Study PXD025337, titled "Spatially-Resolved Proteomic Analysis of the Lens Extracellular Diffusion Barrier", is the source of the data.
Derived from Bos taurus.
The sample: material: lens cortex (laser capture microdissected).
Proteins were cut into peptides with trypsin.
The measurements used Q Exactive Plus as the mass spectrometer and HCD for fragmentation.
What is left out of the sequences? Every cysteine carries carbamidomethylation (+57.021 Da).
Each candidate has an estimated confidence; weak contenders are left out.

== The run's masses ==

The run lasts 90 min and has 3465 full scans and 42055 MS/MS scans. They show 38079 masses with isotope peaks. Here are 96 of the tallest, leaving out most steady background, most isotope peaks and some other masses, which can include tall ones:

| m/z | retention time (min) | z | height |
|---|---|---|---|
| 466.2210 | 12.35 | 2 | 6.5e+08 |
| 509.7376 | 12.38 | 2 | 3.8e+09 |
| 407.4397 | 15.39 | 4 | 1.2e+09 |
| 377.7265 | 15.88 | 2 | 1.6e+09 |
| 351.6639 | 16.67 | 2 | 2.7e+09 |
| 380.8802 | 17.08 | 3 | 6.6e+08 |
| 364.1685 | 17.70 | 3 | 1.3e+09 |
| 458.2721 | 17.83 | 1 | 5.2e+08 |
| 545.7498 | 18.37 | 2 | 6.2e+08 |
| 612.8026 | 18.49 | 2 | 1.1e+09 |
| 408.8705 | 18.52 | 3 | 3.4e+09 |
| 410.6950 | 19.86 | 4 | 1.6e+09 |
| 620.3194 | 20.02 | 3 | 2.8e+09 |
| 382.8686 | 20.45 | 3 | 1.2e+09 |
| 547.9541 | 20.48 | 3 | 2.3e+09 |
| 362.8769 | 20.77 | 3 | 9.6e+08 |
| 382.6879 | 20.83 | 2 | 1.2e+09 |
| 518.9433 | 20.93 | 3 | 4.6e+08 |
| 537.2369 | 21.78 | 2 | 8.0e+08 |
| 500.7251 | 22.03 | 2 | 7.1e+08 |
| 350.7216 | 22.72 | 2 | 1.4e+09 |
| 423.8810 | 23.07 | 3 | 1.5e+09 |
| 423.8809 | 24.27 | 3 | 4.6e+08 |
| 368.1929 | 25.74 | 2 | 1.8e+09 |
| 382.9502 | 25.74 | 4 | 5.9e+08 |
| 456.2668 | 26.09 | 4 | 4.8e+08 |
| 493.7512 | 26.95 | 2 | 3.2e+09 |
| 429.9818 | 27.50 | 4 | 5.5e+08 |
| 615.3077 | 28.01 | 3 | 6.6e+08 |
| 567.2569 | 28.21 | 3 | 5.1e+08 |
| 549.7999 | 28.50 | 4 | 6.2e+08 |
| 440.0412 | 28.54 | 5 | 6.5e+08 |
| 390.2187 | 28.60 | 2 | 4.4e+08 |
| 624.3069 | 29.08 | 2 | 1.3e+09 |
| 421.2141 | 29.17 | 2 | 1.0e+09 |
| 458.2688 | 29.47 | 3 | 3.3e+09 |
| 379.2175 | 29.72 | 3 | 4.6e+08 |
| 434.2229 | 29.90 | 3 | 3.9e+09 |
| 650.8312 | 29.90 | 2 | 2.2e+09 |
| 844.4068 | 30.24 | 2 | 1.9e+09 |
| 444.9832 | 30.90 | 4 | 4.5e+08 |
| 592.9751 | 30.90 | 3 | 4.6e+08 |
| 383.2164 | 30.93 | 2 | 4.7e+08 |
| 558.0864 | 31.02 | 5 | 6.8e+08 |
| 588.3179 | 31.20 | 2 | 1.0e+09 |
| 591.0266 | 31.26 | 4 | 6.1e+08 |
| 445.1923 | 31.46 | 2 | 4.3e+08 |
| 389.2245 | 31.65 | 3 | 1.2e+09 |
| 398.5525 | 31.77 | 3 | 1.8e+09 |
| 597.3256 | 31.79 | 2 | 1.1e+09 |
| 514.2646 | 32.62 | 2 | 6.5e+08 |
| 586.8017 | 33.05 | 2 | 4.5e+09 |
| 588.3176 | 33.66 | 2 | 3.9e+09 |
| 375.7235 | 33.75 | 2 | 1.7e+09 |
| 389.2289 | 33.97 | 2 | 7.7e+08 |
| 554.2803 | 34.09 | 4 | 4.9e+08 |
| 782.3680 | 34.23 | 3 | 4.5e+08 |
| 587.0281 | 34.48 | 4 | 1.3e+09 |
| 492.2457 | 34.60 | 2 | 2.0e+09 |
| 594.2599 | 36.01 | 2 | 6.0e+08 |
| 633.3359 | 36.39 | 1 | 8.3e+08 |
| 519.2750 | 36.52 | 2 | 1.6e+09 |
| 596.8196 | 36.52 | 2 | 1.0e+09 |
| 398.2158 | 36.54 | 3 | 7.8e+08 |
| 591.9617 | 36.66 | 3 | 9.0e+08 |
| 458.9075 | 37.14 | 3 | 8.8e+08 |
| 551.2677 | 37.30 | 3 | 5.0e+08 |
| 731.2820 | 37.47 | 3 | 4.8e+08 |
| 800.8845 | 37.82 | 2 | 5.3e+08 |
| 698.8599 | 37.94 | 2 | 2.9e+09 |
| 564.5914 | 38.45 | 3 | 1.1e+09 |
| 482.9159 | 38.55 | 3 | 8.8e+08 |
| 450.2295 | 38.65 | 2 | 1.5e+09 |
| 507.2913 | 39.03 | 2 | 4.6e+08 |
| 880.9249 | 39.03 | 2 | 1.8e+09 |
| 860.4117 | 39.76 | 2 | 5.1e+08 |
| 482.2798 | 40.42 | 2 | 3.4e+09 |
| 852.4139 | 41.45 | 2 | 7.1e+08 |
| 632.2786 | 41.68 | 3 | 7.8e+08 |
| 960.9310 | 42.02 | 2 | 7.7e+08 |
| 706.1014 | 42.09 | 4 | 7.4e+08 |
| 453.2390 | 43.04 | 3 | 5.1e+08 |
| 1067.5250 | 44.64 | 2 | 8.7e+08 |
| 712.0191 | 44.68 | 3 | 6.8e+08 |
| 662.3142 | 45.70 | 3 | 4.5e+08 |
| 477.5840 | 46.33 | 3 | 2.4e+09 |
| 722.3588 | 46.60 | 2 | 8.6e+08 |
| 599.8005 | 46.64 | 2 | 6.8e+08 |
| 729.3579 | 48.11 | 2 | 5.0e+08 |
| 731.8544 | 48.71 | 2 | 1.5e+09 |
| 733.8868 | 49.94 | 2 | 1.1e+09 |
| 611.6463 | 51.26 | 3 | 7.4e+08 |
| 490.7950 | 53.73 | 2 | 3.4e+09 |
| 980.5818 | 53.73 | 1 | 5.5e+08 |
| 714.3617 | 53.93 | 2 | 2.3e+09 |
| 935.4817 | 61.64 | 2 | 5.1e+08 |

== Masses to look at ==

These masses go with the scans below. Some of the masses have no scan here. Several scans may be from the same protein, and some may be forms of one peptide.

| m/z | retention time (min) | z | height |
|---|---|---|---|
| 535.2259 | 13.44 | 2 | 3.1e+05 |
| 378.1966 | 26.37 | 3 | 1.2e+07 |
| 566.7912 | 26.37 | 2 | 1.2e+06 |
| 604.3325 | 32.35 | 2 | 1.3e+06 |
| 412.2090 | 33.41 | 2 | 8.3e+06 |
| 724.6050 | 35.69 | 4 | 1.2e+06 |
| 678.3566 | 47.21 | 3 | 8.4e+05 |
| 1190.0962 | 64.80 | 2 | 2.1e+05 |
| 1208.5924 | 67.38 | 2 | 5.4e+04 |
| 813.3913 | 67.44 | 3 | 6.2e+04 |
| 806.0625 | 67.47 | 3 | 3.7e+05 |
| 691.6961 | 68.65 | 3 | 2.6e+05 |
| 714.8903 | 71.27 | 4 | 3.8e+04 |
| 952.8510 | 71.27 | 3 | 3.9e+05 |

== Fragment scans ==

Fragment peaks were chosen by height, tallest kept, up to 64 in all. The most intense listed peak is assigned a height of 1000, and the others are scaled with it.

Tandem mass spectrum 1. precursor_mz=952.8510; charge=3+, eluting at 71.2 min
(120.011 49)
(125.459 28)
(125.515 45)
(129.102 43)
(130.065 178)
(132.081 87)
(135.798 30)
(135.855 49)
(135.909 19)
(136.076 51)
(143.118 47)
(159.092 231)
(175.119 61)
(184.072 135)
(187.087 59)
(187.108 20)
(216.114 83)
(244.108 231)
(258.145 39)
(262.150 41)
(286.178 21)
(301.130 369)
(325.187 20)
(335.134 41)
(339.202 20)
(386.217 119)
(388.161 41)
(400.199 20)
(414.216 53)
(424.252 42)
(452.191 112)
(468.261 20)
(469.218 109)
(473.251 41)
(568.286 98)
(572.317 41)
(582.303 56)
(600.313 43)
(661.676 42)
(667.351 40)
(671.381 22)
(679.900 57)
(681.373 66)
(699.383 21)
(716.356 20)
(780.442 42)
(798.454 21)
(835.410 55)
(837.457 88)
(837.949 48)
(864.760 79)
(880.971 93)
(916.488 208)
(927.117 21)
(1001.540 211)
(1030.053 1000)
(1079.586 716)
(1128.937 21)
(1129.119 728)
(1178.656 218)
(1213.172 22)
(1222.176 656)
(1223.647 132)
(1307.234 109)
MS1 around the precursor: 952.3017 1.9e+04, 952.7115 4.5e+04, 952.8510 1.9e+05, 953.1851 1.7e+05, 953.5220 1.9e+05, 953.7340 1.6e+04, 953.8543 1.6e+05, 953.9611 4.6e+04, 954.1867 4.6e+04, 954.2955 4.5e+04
Interpretation: GWGISVVVGVAASGEEIATRPFQLVTGR (strong, 90%)
From: Alcohol dehydrogenase class-3 (ADH5, Q3ZC42)
Interpreted peaks:
imm W: 159.092
y1: 175.119
internal-SV: 187.108
a2: 216.114
b2: 244.108
internal-GIS: 258.145
internal-SVV: 286.178
b3: 301.130
a4: 386.217
b4: 414.216
a6: 572.317
b6-H2O: 582.303
b6: 600.313
y12-NH3++: 671.381
y12++: 679.900
b7-H2O: 681.373
b7: 699.383
b8-H2O: 780.442
b8: 798.454
y15++: 837.457
y16++: 880.971
y17++: 916.488
y19++: 1001.540
y20++: 1030.053
y21++: 1079.586
y22++: 1129.119
y23++: 1178.656
y24-H2O++: 1213.172
y24++: 1222.176
y26++: 1307.234

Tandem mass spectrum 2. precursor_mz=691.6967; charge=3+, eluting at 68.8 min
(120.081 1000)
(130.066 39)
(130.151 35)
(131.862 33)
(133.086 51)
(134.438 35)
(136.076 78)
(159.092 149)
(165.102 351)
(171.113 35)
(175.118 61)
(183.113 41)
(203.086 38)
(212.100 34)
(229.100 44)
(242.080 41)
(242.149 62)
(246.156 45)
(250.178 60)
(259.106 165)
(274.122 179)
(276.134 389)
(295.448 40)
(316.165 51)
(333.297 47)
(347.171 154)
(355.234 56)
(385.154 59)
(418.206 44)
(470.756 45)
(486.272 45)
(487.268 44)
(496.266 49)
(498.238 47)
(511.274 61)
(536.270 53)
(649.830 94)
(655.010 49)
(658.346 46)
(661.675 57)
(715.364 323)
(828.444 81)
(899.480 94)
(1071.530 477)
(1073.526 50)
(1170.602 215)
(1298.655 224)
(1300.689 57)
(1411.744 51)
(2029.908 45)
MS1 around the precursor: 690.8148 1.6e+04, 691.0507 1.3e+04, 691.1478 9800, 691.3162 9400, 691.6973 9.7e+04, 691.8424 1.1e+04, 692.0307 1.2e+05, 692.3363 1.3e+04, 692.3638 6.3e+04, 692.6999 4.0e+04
Interpretation: FQAAMLLGAVGDALGFGHAAR (very strong, 99%)
From: Inactive ADP-ribosyltransferase ARH2 (ADPRHL1, Q3ZBM1)
Interpreted peaks:
imm F: 120.081
internal-LG: 171.113
y1: 175.118
internal-AM: 203.086
internal-LGA: 242.149
y2: 246.156
b2-NH3: 259.106
internal-AAM: 274.122
b2: 276.134
b3: 347.171
internal-LLGA: 355.234
b4: 418.206
y5: 511.274
y11++: 536.270
y14++: 649.830
y6: 658.346
y7: 715.364
y8: 828.444
y9: 899.480
y11: 1071.530
y12: 1170.602
y14: 1298.655
y15: 1411.744

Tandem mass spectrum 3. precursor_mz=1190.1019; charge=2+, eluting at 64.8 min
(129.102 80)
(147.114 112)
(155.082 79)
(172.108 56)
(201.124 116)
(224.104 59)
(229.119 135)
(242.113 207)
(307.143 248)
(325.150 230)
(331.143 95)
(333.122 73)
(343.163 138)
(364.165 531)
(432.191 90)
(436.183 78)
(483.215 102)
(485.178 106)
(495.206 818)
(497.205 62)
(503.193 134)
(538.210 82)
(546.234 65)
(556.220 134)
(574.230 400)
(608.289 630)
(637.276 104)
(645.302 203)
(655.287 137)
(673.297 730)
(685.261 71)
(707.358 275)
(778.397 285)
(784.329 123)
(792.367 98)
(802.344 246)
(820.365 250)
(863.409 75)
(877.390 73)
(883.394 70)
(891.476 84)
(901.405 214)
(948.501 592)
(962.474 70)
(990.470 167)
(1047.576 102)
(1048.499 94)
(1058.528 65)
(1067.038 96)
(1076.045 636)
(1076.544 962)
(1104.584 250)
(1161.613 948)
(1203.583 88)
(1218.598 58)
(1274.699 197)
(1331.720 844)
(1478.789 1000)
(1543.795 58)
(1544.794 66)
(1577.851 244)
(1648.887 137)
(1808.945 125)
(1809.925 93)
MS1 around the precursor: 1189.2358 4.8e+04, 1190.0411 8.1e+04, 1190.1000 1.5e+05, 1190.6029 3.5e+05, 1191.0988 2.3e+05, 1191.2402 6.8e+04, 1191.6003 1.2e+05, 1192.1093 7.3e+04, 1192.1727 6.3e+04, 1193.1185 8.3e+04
Interpretation: VEPGSTCAVFGLGGVGLAVIMGCK (very strong, 99%)
From: Alcohol dehydrogenase class-3 (ADH5, Q3ZC42)
Interpreted peaks:
y1-H2O: 129.102
y1: 147.114
internal-PG: 155.082
a2: 201.124
internal-PGS-H2O: 224.104
b2: 229.119
internal-PGS: 242.113
y2: 307.143
internal-CAV: 331.143
internal-TCA: 333.122
internal-PGST: 343.163
y3: 364.165
internal-TCAV: 432.191
y4: 495.206
internal-PGSTC: 503.193
internal-PGSTCA: 574.230
y5: 608.289
y6: 707.358
y7: 778.397
b8-H2O: 784.329
b8: 802.344
b9-H2O: 883.394
y8: 891.476
b9: 901.405
y9: 948.501
y10: 1047.576
y22-H2O++: 1067.038
y22++: 1076.045
y22++ isotope: 1076.544
y11: 1104.584
y12: 1161.613
b12: 1218.598
y13: 1274.699
y14: 1331.720
y15: 1478.789
y16: 1577.851
y17: 1648.887
y18: 1808.945

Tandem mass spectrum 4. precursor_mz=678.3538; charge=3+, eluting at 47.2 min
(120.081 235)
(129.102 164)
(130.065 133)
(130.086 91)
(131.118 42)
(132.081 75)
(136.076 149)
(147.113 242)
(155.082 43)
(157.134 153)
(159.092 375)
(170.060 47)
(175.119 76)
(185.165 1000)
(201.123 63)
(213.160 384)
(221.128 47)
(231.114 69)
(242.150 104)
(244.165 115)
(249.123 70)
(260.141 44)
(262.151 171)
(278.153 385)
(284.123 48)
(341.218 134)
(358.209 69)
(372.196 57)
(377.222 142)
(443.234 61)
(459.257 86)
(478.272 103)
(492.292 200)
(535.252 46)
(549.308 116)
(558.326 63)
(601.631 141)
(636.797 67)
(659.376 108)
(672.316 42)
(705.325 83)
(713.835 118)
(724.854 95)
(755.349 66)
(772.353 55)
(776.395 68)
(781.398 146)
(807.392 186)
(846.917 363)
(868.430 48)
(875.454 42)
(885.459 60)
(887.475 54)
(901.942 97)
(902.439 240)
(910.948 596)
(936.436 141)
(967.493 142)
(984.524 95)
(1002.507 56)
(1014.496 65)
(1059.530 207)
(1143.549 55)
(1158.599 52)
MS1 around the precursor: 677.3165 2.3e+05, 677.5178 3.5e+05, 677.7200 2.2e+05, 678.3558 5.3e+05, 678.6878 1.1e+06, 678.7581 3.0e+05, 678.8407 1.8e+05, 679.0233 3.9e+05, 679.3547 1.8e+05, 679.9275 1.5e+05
Interpretation: VLQMLRENLEEEATVMK (very strong, 99%)
From: NADH dehydrogenase [ubiquinone] 1 alpha subcomplex subunit 13 (NDUFA13, Q95KV7)
Interpreted peaks:
y1-H2O: 129.102
y1-NH3: 130.086
y1: 147.113
a2: 185.165
internal-TV: 201.123
b2: 213.160
internal-VM: 231.114
internal-LQ: 242.150
y2-H2O: 260.141
y2: 278.153
b3: 341.218
y3: 377.222
y4: 478.272
y5: 549.308
y12++: 724.854
y13++: 781.398
y7: 807.392
y14++: 846.917
y15-H2O++: 901.942
y15-NH3++: 902.439
y15++: 910.948
y8: 936.436
y16++: 967.493
b8: 984.524

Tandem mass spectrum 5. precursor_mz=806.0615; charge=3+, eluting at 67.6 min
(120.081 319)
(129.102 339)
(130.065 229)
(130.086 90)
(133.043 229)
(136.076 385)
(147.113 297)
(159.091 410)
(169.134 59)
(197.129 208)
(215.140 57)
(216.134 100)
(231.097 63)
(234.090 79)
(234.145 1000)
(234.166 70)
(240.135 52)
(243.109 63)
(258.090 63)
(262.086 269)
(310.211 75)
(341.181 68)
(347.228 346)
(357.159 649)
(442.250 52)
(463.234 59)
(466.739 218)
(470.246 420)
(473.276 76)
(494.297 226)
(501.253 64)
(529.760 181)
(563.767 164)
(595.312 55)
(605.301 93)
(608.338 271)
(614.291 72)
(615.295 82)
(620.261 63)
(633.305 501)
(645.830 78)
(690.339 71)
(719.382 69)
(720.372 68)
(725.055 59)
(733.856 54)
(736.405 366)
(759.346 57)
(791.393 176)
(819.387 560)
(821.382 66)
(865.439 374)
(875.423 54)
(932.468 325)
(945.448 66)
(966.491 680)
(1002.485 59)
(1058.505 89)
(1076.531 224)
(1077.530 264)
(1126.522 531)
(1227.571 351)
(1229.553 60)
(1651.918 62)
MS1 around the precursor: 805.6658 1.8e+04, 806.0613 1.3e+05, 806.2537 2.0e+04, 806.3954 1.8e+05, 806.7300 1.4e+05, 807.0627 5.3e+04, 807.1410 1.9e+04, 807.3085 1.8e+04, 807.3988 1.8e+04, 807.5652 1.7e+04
Interpretation: CPVLYWLSGLTCTEQNFISK (very strong, 99%)
From: S-formylglutathione hydrolase (ESD, Q08E20)
Interpreted peaks:
imm F: 120.081
y1-H2O: 129.102
y1-NH3: 130.086
a1: 133.043
imm Y: 136.076
y1: 147.113
imm W: 159.091
internal-PV-CO: 169.134
internal-PV: 197.129
internal-LT: 215.140
y2-H2O: 216.134
internal-TE: 231.097
internal-TC-CO: 234.090
y2: 234.145
internal-QN: 243.109
b2: 258.090
internal-TC: 262.086
internal-PVL: 310.211
y3: 347.228
b3: 357.159
a4: 442.250
internal-LYW: 463.234
b4: 470.246
internal-PVLY: 473.276
y4: 494.297
y9++: 563.767
y5: 608.338
y10++: 614.291
b5-H2O: 615.295
b5: 633.305
y12-H2O++: 690.339
y6-NH3: 719.382
y13-H2O++: 733.856
y6: 736.405
a6: 791.393
b6: 819.387
y7: 865.439
b7: 932.468
y8: 966.491
b9-H2O: 1058.505
b9: 1076.531
b9 isotope: 1077.530
y9: 1126.522
y10: 1227.571

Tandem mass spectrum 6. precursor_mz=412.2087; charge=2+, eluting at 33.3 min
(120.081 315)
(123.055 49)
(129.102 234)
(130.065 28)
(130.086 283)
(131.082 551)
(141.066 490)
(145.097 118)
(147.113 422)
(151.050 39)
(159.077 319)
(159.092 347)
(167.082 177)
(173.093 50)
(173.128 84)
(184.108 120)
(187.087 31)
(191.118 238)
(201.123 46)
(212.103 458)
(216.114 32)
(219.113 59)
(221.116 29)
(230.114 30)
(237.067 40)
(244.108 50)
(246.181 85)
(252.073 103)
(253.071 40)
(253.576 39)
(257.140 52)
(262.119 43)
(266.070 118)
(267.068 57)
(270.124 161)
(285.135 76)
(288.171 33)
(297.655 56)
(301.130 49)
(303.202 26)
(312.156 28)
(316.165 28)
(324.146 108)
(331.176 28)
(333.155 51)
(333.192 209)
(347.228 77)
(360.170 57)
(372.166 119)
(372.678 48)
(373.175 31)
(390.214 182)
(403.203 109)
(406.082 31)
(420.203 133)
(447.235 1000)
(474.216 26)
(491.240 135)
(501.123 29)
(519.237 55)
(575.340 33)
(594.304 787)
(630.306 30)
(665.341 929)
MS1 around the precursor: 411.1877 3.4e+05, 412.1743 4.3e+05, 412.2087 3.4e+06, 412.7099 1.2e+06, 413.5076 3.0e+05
Interpretation: GTAFGGWK (very strong, 99%)
From: Alcohol dehydrogenase class-3 (ADH5, Q3ZC42)
Interpreted peaks:
imm F: 120.081
y1-H2O: 129.102
y1-NH3: 130.086
a2: 131.082
b2-H2O: 141.066
internal-TA-CO: 145.097
y1: 147.113
b2: 159.077
imm W: 159.092
internal-TA: 173.093
internal-AF-CO: 191.118
b3-H2O: 212.103
internal-GW-CO: 216.114
internal-AF: 219.113
b3: 230.114
internal-GW: 244.108
internal-FGG: 262.119
y5++: 297.655
internal-GGW: 301.130
y2-NH3: 316.165
internal-AFGG: 333.155
y2: 333.192
y3: 390.214
precursor-H2O++: 403.203
y4: 447.235
y5: 594.304
y6: 665.341

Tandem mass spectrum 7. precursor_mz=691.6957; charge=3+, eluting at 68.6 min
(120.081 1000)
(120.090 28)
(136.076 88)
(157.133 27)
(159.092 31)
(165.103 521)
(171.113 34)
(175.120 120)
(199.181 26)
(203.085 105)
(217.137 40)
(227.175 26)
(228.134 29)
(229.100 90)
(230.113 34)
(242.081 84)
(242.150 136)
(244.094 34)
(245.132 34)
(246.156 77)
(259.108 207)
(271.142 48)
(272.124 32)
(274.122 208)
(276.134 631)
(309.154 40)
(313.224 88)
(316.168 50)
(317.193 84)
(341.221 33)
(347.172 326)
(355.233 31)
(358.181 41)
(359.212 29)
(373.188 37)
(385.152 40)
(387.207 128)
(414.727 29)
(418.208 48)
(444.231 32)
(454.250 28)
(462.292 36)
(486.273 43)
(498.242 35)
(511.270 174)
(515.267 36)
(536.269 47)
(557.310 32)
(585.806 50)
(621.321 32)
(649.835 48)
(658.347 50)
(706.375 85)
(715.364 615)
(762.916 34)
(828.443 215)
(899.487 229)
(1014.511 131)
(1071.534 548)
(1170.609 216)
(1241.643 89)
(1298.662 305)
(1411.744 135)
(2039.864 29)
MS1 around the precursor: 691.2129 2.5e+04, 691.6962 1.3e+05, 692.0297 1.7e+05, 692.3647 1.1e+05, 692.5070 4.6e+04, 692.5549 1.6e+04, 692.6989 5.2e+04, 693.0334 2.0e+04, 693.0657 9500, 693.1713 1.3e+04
The same precursor as scan 2 and at about the same time. Recurring here: that scan's y8, y9, y11, y11++, y12, y14, y14++ and y15.
Interpretation: FQAAMLLGAVGDALGFGHAAR (very strong, 99%)
From: Inactive ADP-ribosyltransferase ARH2 (ADPRHL1, Q3ZBM1)
Interpreted peaks:
imm F: 120.081
internal-LG: 171.113
y1: 175.120
internal-LL-CO: 199.181
internal-AM: 203.085
internal-ML-CO: 217.137
internal-LL: 227.175
internal-GAV: 228.134
internal-LGA: 242.150
internal-GDA: 244.094
internal-ML: 245.132
y2: 246.156
b2-NH3: 259.108
internal-QAA: 271.142
internal-VGD: 272.124
internal-AAM: 274.122
b2: 276.134
internal-AML: 316.168
y3: 317.193
internal-LGAV: 341.221
b3: 347.172
internal-LLGA: 355.233
y7++: 358.181
internal-AAML: 387.207
y8++: 414.727
b4: 418.208
y4: 454.250
y5: 511.270
y11++: 536.269
y12++: 585.806
y13++: 621.321
y14++: 649.835
y6: 658.347
y15++: 706.375
y7: 715.364
y16++: 762.916
y8: 828.443
y9: 899.487
y10: 1014.511
y11: 1071.534
y12: 1170.609
y13: 1241.643
y14: 1298.662
y15: 1411.744

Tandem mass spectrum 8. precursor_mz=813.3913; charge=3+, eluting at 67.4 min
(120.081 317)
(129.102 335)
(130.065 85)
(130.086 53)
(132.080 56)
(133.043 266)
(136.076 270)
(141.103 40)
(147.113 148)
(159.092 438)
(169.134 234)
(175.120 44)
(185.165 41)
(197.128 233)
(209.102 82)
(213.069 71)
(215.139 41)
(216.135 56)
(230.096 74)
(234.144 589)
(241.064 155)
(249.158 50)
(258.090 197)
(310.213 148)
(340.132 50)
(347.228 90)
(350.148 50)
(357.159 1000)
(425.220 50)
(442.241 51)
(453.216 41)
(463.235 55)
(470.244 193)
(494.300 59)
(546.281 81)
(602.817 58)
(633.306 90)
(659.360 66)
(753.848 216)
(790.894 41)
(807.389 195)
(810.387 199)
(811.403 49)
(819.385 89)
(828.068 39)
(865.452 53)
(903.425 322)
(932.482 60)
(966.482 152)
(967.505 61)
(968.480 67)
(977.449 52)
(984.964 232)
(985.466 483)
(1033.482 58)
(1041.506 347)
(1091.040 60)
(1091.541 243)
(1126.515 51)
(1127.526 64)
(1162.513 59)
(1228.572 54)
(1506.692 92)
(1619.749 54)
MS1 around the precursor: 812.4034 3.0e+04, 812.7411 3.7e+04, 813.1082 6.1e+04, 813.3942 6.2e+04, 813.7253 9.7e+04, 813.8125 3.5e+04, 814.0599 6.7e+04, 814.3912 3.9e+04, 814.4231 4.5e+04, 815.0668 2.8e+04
Interpretation: not identified

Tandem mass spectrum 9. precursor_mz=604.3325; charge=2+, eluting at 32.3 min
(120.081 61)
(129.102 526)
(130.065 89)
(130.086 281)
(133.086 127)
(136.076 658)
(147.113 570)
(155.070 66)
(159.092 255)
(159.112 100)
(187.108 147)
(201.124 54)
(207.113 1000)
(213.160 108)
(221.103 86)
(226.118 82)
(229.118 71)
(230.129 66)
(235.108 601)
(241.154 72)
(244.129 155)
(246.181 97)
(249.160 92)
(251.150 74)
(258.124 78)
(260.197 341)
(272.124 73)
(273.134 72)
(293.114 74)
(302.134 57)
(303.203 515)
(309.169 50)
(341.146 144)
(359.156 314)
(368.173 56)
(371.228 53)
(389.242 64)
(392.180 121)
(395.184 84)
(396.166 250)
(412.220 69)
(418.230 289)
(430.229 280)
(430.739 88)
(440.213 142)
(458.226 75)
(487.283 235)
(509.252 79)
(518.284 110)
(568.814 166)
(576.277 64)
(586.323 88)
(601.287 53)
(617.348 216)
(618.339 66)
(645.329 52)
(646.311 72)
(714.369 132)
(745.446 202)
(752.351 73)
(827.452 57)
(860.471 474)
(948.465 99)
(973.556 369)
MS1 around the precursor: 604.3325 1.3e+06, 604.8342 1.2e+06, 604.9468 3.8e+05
Interpretation: AYIDKVEELK (very strong, 99%)
From: Acyl-CoA-binding protein (DBI, P07107)
Interpreted peaks:
y1-H2O: 129.102
y1-NH3: 130.086
imm Y: 136.076
y1: 147.113
internal-ID-CO: 201.124
a2: 207.113
internal-ID: 229.118
b2: 235.108
internal-DK: 244.129
y2: 260.197
y3-H2O: 371.228
y3: 389.242
internal-YID: 392.180
y7++: 430.739
y8++: 487.283
y4: 518.284
y9++: 568.814
y5: 617.348
y6: 745.446
y7: 860.471
b8: 948.465
y8: 973.556

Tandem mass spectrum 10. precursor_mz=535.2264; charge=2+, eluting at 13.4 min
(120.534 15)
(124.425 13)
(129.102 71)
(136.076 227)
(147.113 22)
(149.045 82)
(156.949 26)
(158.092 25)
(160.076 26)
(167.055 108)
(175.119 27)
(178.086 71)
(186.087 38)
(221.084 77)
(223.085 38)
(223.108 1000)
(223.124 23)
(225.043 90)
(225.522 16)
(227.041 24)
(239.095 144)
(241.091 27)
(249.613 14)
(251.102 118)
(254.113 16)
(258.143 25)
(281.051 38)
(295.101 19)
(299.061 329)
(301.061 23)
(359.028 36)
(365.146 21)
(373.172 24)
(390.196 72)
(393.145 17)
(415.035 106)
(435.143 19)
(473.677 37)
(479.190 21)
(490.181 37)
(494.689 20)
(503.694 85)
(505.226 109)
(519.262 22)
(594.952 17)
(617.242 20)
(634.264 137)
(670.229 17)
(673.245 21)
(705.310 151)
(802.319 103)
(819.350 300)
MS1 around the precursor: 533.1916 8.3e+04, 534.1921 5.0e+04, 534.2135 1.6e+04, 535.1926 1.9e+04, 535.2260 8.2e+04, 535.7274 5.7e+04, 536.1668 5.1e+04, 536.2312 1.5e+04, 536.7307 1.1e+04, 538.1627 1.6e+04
Interpretation: SYNAEDNEK (very strong, 99%)
From: CXXC motif containing zinc binding protein (CZIB, Q32P66)
Interpreted peaks:
y1-H2O: 129.102
imm Y: 136.076
y1: 147.113
internal-NA-CO: 158.092
internal-NA: 186.087
a2: 223.108
b2: 251.102
y2-H2O: 258.143
b3: 365.146
y3-NH3: 373.172
y3: 390.196
y4: 505.226
y5-NH3: 617.242
y5: 634.264
y6: 705.310
y7-NH3: 802.319
y7: 819.350

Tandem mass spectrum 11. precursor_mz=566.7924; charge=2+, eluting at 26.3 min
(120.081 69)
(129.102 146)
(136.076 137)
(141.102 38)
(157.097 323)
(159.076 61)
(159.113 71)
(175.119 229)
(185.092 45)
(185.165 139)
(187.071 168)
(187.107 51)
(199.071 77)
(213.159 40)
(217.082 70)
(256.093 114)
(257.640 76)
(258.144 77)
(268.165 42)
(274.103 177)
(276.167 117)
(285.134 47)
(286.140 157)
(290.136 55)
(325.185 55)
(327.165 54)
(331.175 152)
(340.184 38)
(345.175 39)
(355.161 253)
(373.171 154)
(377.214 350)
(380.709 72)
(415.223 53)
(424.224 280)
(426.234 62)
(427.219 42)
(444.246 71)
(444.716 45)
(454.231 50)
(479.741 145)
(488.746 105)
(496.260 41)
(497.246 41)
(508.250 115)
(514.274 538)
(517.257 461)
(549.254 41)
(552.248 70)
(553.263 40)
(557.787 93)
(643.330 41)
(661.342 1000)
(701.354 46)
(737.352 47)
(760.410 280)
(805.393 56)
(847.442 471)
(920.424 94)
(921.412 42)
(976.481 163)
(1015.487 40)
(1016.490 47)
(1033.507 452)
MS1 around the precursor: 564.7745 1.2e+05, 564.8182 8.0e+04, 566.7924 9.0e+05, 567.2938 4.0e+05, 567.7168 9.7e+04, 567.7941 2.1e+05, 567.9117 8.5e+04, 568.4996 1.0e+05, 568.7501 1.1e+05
Interpretation: VGESVFHTTR (very strong, 99%)
From: NADH dehydrogenase [ubiquinone] 1 alpha subcomplex subunit 13 (NDUFA13, Q95KV7)
Interpreted peaks:
imm F: 120.081
a2: 129.102
b2: 157.097
internal-GE-CO: 159.076
internal-SV-CO: 159.113
y1: 175.119
internal-GE: 187.071
internal-SV: 187.107
internal-ES-H2O: 199.071
internal-ES: 217.082
internal-GES-H2O: 256.093
a3: 258.144
internal-GES: 274.103
y2: 276.167
internal-FH: 285.134
b3: 286.140
y5++: 331.175
a4: 345.175
b4-H2O: 355.161
b4: 373.171
y3: 377.214
y6++: 380.709
y7-H2O++: 415.223
y7++: 424.224
b5-H2O: 454.231
y8++: 488.746
y4-H2O: 496.260
y4-NH3: 497.246
y9-H2O++: 508.250
y4: 514.274
y9++: 517.257
precursor-H2O++: 557.787
y5-H2O: 643.330
y5: 661.342
y6: 760.410
y7: 847.442
y8: 976.481
y9-H2O: 1015.487
y9-NH3: 1016.490
y9: 1033.507

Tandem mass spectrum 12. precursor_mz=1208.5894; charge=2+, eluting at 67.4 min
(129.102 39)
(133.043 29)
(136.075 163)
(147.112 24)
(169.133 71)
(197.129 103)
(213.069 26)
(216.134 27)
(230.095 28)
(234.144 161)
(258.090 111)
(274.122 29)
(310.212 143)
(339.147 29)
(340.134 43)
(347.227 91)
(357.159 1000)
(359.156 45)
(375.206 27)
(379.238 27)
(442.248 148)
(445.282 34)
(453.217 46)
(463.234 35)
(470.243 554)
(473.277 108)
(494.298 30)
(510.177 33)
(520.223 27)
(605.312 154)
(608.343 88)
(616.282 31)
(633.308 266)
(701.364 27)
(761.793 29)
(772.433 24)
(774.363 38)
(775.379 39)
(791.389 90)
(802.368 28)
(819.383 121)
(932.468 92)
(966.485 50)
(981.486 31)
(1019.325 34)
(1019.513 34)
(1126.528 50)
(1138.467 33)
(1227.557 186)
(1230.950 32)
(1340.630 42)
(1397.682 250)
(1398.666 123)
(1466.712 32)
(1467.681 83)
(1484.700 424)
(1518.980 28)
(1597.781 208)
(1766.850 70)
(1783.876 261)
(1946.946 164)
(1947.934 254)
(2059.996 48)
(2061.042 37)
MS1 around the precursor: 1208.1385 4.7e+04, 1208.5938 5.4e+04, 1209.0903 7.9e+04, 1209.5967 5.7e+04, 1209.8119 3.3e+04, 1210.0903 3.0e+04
The same neutral mass as scan 5, in a different charge state and at about the same time. Shared peaks include that scan's y1, y2, y3, y4, y5, y8, y9 and y10.
Interpretation: CPVLYWLSGLTCTEQNFISK (very strong, 99%)
From: S-formylglutathione hydrolase (ESD, Q08E20)
Interpreted peaks:
y1-H2O: 129.102
a1: 133.043
imm Y: 136.075
y1: 147.112
internal-PV-CO: 169.133
internal-PV: 197.129
y2-H2O: 216.134
a2: 230.095
y2: 234.144
b2: 258.090
internal-PVL: 310.212
b3-H2O: 339.147
y3: 347.227
b3: 357.159
internal-TEQ: 359.156
a4: 442.248
internal-LYW: 463.234
b4: 470.243
internal-PVLY: 473.277
y4: 494.298
a5: 605.312
y5: 608.343
b5: 633.308
internal-PVLYWL: 772.433
a6: 791.389
b6: 819.383
b7: 932.468
y8: 966.485
b8: 1019.513
y9: 1126.528
y10: 1227.557
y11: 1340.630
y12: 1397.682
y13-H2O: 1466.712
y13-NH3: 1467.681
y13: 1484.700
y14: 1597.781
y15-NH3: 1766.850
y15: 1783.876
y16: 1946.946
y16 isotope: 1947.934
y17: 2059.996

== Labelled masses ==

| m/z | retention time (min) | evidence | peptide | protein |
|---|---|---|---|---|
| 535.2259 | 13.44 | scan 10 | SYNAEDNEK | CZIB |
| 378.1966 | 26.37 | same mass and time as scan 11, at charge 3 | VGESVFHTTR | NDUFA13 |
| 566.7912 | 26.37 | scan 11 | VGESVFHTTR | NDUFA13 |
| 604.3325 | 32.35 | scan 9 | AYIDKVEELK | DBI |
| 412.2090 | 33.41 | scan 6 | GTAFGGWK | ADH5 |
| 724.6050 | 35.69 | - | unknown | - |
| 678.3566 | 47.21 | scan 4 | VLQMLRENLEEEATVMK | NDUFA13 |
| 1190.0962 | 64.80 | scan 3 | VEPGSTCAVFGLGGVGLAVIMGCK | ADH5 |
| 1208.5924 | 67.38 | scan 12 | CPVLYWLSGLTCTEQNFISK | ESD |
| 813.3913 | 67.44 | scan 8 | unknown | - |
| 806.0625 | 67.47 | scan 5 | CPVLYWLSGLTCTEQNFISK | ESD |
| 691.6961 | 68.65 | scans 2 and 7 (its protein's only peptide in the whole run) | FQAAMLLGAVGDALGFGHAAR | ADPRHL1 (rests on one peptide) |
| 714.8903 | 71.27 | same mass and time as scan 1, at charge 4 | GWGISVVVGVAASGEEIATRPFQLVTGR | ADH5 |
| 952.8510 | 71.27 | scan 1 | GWGISVVVGVAASGEEIATRPFQLVTGR | ADH5 |

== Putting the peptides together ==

- Scans 1, 3 and 6: 3 peptides of Alcohol dehydrogenase class-3 (ADH5, Q3ZC42). These scans cover residues 189-212, 285-312 and 316-323 of its 374 residues.
- Scans 4 and 11: 2 peptides of NADH dehydrogenase [ubiquinone] 1 alpha subcomplex subunit 13 (NDUFA13, Q95KV7). These scans cover residues 83-99 and 106-115 of its 144 residues.